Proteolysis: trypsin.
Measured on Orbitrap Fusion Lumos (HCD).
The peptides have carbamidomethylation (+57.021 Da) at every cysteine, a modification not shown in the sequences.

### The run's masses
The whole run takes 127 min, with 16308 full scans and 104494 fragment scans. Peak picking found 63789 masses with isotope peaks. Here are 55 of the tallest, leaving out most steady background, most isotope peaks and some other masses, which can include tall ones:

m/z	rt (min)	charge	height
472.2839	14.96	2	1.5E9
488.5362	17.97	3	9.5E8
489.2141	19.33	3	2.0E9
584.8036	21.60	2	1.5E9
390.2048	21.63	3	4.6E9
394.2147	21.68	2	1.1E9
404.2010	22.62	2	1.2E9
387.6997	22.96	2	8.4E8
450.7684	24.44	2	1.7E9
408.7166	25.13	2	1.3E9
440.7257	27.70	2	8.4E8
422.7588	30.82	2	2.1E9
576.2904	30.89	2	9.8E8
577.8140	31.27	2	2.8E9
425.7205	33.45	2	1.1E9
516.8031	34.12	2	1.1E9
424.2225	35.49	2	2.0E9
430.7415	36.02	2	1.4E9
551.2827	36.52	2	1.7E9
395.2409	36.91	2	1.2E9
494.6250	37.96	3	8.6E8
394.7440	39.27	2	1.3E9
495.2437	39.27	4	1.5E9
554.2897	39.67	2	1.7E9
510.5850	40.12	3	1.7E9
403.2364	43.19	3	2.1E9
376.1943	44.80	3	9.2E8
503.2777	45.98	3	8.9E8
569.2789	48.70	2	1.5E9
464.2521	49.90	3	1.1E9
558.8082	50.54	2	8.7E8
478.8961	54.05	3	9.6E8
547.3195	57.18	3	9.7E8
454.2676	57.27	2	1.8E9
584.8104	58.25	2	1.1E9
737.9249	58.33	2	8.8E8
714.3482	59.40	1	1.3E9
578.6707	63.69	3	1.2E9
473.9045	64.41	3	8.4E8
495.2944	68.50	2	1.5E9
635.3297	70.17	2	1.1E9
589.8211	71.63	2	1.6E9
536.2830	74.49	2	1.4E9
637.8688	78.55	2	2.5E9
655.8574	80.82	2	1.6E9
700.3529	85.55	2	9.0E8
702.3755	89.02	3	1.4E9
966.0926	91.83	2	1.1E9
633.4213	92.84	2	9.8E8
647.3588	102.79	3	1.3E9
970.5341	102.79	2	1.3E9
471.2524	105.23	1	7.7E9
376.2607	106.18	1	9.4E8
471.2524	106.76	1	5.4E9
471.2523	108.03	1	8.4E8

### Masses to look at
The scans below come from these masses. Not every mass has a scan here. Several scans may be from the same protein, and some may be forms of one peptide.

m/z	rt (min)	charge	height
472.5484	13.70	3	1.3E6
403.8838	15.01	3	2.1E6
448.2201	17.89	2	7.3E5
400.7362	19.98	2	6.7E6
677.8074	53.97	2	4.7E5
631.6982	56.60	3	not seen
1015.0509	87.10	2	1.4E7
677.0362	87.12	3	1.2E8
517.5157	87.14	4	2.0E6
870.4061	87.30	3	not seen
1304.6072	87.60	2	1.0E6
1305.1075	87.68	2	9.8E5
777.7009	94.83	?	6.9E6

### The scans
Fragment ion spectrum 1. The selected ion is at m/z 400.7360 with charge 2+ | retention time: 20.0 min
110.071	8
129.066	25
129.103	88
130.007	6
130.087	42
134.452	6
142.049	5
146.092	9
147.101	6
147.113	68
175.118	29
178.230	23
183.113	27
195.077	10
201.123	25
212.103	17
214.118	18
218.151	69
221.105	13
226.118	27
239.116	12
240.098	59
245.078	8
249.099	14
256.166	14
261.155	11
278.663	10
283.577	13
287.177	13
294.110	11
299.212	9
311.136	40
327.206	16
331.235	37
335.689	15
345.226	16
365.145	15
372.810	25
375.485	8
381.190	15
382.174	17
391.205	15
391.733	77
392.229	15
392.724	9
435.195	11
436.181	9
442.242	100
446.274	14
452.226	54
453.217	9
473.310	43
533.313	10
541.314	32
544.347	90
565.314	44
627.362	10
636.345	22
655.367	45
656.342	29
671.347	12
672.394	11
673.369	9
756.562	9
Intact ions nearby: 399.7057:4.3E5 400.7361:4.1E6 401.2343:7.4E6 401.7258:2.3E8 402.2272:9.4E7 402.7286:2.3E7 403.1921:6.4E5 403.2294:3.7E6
Explained peaks:
- y1 +K, 147.113
- y2 +A, 218.151
- y3 +L, 331.235
- y5 +AA, 473.310
- y6 +A, 544.347
- y1-H2O, 129.103
- y1-NH3, 130.087
- y2-NH3, 201.123
- b2-H2O, 239.116
- b2-NH3, 240.098
- b3-NH3, 311.136
- b4-H2O, 381.190
- b4-NH3, 382.174
- b5-H2O, 452.226
- b6-H2O, 565.314
- b7-H2O, 636.345
- prec-H2O++, 391.733
- int(AAA), 214.118
- int(AAL), 256.166
- int(AAAL), 327.206
First choice: QQAAALAK
Est. probability: 99%

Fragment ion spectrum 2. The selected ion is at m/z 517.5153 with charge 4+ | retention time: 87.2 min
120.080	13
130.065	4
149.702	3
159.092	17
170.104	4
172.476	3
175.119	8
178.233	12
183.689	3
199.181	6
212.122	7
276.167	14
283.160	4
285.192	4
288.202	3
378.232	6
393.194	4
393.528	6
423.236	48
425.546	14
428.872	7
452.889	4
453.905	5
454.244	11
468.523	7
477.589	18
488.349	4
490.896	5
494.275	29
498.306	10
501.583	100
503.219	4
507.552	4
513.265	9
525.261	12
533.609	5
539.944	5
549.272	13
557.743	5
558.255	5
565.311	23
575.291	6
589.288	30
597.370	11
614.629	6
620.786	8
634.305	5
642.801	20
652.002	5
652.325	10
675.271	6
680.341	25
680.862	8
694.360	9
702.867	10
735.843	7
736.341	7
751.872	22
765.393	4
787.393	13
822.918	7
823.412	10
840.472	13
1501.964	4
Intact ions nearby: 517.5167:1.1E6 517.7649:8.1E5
Explained peaks:
- y1 +R, 175.119
- y2 +T, 276.167
- y3 +F, 423.236
- y3++, 212.122
- y4 +A, 494.275
- y5 +A, 565.311
- y5++, 283.160
- y6 +D, 680.341
- y10++, 557.743
- y12++ +GI, 642.801
- y13++ +W, 735.843
- b4, 498.306
- b5 +V, 597.370
- b7 +WG, 840.472
- b10++ +IE(+37.95)G, 589.288
- b12++ +PI, 694.360
- b13++ +D, 751.872
- b14++ +A, 787.393
- b15++ +A, 822.918
- a2, 199.181
- prec-NH3++++, 513.265
- imm. F, 120.080
- imm. W, 159.092
- y13++ M+1, 736.341
- b15++ M+1, 823.412
First choice: LIRDVWGIEGPIDAAFTR plus a calcium ion in place of two protons (+37.947 Da), site not determined
Est. probability: 90%

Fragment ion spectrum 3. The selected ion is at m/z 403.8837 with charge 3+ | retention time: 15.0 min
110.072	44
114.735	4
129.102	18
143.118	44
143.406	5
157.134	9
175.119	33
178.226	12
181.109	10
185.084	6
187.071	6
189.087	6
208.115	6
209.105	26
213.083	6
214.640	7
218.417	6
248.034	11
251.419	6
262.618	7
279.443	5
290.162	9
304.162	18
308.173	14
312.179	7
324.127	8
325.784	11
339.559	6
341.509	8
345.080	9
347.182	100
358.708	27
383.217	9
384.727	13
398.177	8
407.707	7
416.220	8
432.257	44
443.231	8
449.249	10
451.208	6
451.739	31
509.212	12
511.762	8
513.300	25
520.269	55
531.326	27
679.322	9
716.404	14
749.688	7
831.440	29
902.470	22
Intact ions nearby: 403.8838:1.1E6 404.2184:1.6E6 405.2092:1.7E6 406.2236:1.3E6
Explained peaks:
- y1 +R, 175.119
- y2 +E, 304.162
- y3 +K, 432.257
- y4 +V, 531.326
- y6 +GQ, 716.404
- y6++, 358.708
- y7 +D, 831.440
- y7++, 416.220
- y8 +A, 902.470
- y8++, 451.739
- y9++ +H, 520.269
- y9+++, 347.182
- b3 +AVH, 308.173
- b7, 679.322
- y7-NH3++, 407.707
- y8-NH3++, 443.231
- b3-H2O, 290.162
- a2, 143.118
- int(HA-CO), 181.109
- int(AD), 187.071
- int(HA), 209.105
- imm. H, 110.072
First choice: AVHADGQVKER
Est. probability: 99%

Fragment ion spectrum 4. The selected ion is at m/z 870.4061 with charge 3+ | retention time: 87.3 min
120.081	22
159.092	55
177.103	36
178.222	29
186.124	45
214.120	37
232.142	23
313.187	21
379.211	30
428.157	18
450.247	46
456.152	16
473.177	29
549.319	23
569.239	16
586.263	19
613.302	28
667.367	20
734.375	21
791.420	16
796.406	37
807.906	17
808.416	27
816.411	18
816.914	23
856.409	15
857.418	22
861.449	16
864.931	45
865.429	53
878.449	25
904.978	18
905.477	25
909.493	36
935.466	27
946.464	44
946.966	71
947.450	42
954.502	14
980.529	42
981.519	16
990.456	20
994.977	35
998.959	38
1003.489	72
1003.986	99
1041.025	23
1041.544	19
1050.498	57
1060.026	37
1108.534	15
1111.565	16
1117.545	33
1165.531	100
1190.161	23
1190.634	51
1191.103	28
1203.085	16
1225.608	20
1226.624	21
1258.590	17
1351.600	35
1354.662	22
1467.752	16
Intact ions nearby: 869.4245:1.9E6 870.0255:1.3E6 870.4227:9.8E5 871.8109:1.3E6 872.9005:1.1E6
Explained peaks:
- y2 +GR, 232.142
- y3 +F, 379.211
- y4 +A, 450.247
- y5 +V, 549.319
- y7 +NQ, 791.420
- y8 +S, 878.449
- y9 +G, 935.466
- y10 +N(+0.98), 1050.498
- y11 +D, 1165.531
- y12 +W, 1351.600
- y17++, 998.959
- b2 +NV, 214.120
- b3 +V, 313.187
- b6 +DGQ, 613.302
- b8 +PF, 857.418
- b11 +TNW, 1258.590
- y17-NH3++, 990.456
- a2, 186.124
- imm. F, 120.081
- imm. W, 159.092
First choice: NVVDGQPFTNWWDN(+0.98)GSNQVAFGR
Est. probability: 90%

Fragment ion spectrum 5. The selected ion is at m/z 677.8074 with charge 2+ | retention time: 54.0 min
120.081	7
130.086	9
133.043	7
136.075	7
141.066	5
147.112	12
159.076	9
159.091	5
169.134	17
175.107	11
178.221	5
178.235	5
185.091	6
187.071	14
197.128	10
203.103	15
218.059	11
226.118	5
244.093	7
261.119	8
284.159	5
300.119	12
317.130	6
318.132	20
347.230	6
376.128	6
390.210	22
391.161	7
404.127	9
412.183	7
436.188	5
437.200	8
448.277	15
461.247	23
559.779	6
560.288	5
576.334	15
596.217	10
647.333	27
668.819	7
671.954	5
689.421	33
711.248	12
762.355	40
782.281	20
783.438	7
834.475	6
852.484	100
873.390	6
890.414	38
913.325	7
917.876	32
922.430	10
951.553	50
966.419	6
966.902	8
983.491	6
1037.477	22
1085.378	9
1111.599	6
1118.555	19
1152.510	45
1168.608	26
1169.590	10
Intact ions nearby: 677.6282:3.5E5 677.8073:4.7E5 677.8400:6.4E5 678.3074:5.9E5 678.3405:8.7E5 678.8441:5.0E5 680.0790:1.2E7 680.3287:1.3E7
Explained peaks:
- y4, 390.210
- y5 +A, 461.247
- y6 +W, 647.333
- y7 +D, 762.355
- y8 +Q, 890.414
- y9 +F, 1037.477
- y10 +D, 1152.510
- b2 +TT, 203.103
- b3 +D, 318.132
- y8-NH3, 873.390
- y8-NH3++, 437.200
- b2-H2O, 185.091
- b3-H2O, 300.119
- a2, 175.107
- int(DFQ), 391.161
- imm. F, 120.081
- imm. W, 159.091
First choice: TTDFQDWAGASR
Est. probability: 99%

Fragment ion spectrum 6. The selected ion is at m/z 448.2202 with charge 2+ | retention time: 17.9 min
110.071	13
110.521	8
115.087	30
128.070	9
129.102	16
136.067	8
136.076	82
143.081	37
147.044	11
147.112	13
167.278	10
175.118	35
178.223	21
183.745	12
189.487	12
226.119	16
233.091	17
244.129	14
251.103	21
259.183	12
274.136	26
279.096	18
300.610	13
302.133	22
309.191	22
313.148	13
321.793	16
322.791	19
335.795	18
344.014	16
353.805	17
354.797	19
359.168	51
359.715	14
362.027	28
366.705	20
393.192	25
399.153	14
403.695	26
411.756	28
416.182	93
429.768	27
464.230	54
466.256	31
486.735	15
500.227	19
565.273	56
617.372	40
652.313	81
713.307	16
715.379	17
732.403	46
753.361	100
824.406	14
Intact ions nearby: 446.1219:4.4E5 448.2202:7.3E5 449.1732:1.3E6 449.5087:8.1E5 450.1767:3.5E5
Explained peaks:
- y1 +R, 175.118
- y3 +MS, 393.192
- y4 +A, 464.230
- y5 +T, 565.273
- y6 +S, 652.313
- y7 +T, 753.361
- y8 +A, 824.406
- b2 +AA, 143.081
- b3 +T, 244.129
- y5-H2O++, 274.136
- y8-H2O++, 403.695
- b3-H2O, 226.119
- b4-H2O, 313.148
- a2, 115.087
First choice: AATSTAMSR
Est. probability: 99%

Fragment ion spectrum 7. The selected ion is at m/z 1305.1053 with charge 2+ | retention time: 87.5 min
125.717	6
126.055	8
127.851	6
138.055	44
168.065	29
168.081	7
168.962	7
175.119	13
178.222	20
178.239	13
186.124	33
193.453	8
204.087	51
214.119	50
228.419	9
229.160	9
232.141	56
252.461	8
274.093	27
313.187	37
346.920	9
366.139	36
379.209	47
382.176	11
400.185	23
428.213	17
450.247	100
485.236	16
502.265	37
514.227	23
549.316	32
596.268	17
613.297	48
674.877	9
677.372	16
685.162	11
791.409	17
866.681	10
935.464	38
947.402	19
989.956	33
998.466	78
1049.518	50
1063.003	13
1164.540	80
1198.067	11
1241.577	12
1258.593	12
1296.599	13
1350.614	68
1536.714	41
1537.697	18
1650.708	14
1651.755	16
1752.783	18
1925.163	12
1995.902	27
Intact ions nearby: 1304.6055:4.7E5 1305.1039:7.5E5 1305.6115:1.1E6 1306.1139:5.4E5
Explained peaks:
- y1 +R, 175.119
- y2 +G, 232.141
- y3 +F, 379.209
- y4 +A, 450.247
- y5 +V, 549.316
- y6 +Q, 677.372
- y7 +N, 791.409
- y9 +GS, 935.464
- y10 +N, 1049.518
- y11 +D, 1164.540
- y12 +W, 1350.614
- y13 +W, 1536.714
- y14 +N, 1650.708
- y17 +PFT, 1995.902
- y17++, 998.466
- y21++, 1198.067
- b2 +NV, 214.119
- b3 +V, 313.187
- b4 +D, 428.213
- b5 +G, 485.236
- b6 +Q, 613.297
- b11, 1258.593
- y17-NH3++, 989.956
- b6-NH3, 596.268
- b11-NH3, 1241.577
- a2, 186.124
- int(VDGQ), 400.185
First choice: NVVDGQPFTNWWDNGSNQVAFGR as its M+1 isotope
Est. probability: 99%

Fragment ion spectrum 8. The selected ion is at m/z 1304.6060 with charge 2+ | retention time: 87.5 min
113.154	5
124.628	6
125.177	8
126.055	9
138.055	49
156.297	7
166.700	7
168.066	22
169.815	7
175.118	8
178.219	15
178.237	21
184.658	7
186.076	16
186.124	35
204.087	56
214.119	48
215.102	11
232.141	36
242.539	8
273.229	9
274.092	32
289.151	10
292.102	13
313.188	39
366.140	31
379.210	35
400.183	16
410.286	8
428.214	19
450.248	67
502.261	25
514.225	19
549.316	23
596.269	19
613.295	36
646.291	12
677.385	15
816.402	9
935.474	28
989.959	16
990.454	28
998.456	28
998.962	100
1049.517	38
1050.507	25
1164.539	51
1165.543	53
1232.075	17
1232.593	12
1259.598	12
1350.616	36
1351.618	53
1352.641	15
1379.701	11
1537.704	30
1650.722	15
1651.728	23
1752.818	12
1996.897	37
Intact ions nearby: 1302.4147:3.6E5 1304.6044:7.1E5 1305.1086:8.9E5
Relative to scan 4, this peptide measures about 1.00 Da lighter. Recurring here: that scan's b2, b3, b6, y2, y3, y4, y5 and y9. Moved by the same mass, divided by the ion's charge: that scan's y10 to 1049.517, y11 to 1164.539, y12 to 1350.616, y17++ to 998.456.
Explained peaks:
- y1 +R, 175.118
- y2 +G, 232.141
- y3 +F, 379.210
- y4 +A, 450.248
- y5 +V, 549.316
- y9, 935.474
- y10 +N, 1049.517
- y11 +D, 1164.539
- y12 +W, 1350.616
- y17++, 998.456
- b2 +NV, 214.119
- b3 +V, 313.188
- b4 +D, 428.214
- b6 +GQ, 613.295
- y17-NH3++, 989.959
- b6-NH3, 596.269
- a2, 186.124
- int(VD), 215.102
- int(VDGQ), 400.183
- y17-NH3++ M+1, 990.454
- y11 M+1, 1165.543
- y12 M+1, 1351.618
First choice: NVVDGQPFTNWWDNGSNQVAFGR
Est. probability: 99%

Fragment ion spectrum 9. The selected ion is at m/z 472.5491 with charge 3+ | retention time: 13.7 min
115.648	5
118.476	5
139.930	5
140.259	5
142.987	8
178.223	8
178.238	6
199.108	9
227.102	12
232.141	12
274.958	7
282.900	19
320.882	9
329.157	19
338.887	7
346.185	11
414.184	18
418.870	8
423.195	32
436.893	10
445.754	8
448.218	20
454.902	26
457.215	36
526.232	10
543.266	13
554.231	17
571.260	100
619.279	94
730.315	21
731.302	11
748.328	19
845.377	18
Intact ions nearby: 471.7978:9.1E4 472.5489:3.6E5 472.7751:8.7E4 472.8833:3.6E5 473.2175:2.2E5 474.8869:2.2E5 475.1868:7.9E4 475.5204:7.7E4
Explained peaks:
- y2 +GR, 232.141
- y4 +SE, 448.218
- y6 +GN, 619.279
- y7 +E, 748.328
- y8 +P, 845.377
- y8++, 423.195
- b3 +RGD, 329.157
- b4 +Q, 457.215
- b5 +N, 571.260
- y7-H2O, 730.315
- y7-NH3, 731.302
- y8-H2O++, 414.184
- b5-NH3, 554.231
- a5, 543.266
- int(PE-CO), 199.108
- int(PE), 227.102
First choice: RGDQNPEGNSEGR
Est. probability: 99%

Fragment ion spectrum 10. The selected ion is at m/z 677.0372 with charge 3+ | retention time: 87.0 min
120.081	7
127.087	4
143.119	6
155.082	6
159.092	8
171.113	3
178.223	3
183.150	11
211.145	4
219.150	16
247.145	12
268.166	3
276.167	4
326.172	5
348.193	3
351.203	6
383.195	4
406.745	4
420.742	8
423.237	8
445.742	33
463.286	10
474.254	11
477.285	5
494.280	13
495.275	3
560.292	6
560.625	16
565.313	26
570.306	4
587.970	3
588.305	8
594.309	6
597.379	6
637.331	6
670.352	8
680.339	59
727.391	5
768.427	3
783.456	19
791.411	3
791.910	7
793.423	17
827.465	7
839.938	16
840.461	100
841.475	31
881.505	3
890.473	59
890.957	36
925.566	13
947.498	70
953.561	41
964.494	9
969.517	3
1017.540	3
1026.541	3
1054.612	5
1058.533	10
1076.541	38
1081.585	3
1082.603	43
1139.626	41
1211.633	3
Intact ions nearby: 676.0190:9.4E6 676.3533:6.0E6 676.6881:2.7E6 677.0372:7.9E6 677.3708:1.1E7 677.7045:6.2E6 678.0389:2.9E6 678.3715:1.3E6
Compared with scan 2, the neutral mass is about 37.94 Da lighter. Recurring here: scan 2's b5, y2, y3, y4, y5 and y6. Shifted by that mass, divided by the ion's charge: that scan's b14++ to 768.427.
Explained peaks:
- y2 +TR, 276.167
- y3 +F, 423.237
- y4 +A, 494.280
- y5 +A, 565.313
- y6 +D, 680.339
- y7 +I, 793.423
- y8 +P, 890.473
- y8++, 445.742
- y9 +G, 947.498
- y9++, 474.254
- y10 +E, 1076.541
- b5, 597.379
- b6 +W, 783.456
- b7++ +G, 420.742
- b8 +I, 953.561
- b8++, 477.285
- b9 +E, 1082.603
- b10 +G, 1139.626
- b14++, 768.427
- y10-H2O, 1058.533
- a8, 925.566
- a9, 1054.612
- int(GP-CO), 127.087
- int(GI-CO), 143.119
- int(GP), 155.082
- int(GI), 171.113
- int(PI-CO), 183.150
- int(PI), 211.145
- int(GPI), 268.166
- int(PID), 326.172
- int(GPID), 383.195
- imm. F, 120.081
- imm. W, 159.092
First choice: LIRDVWGIEGPIDAAFTR
Est. probability: 99%

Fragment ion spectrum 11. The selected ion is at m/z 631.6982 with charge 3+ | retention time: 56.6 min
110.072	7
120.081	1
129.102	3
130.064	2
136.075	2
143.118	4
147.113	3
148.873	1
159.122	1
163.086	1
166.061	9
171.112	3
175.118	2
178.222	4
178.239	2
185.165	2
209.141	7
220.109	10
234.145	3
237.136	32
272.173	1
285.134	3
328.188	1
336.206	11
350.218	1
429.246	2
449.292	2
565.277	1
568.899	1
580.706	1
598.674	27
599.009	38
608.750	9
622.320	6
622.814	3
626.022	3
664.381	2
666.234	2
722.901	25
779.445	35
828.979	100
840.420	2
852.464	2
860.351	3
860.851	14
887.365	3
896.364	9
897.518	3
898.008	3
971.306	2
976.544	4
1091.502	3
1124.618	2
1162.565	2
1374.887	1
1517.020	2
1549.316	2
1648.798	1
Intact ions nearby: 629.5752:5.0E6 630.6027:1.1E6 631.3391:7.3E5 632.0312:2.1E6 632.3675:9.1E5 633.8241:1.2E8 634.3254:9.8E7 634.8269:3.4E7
Explained peaks:
- y1 +R, 175.118
- y6, 664.381
- y8 +ST, 852.464
- y13++, 722.901
- y14++ +L, 779.445
- y15++ +V, 828.979
- y16++ +H, 897.518
- y16+++, 598.674
- b2 +VH, 237.136
- b3 +V, 336.206
- b4 +L, 449.292
- a2, 209.141
- prec-NH3+++, 626.022
- int(AV-CO), 143.118
- int(AV), 171.112
- int(HVL), 350.218
- imm. H, 110.072
- imm. Y, 136.075
- y16+++ M+1, 599.009
First choice: VHVLPRPLESTGAVVYR
Est. probability: 90%

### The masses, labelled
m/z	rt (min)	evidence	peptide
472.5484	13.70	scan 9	RGDQNPEGNSEGR
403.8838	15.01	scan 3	AVHADGQVKER
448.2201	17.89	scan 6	AATSTAMSR
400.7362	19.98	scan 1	QQAAALAK
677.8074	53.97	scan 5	TTDFQDWAGASR
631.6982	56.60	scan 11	VHVLPRPLESTGAVVYR
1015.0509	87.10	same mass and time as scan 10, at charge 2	LIRDVWGIEGPIDAAFTR
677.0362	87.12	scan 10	LIRDVWGIEGPIDAAFTR
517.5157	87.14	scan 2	LIRDVWGIEGPIDAAFTR and a calcium ion in place of two protons (+37.947 Da), position not fixed by the fragments
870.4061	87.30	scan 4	NVVDGQPFTNWWDN(+0.98)GSNQVAFGR
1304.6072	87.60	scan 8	NVVDGQPFTNWWDNGSNQVAFGR
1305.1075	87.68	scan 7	NVVDGQPFTNWWDNGSNQVAFGR as its M+1 isotope
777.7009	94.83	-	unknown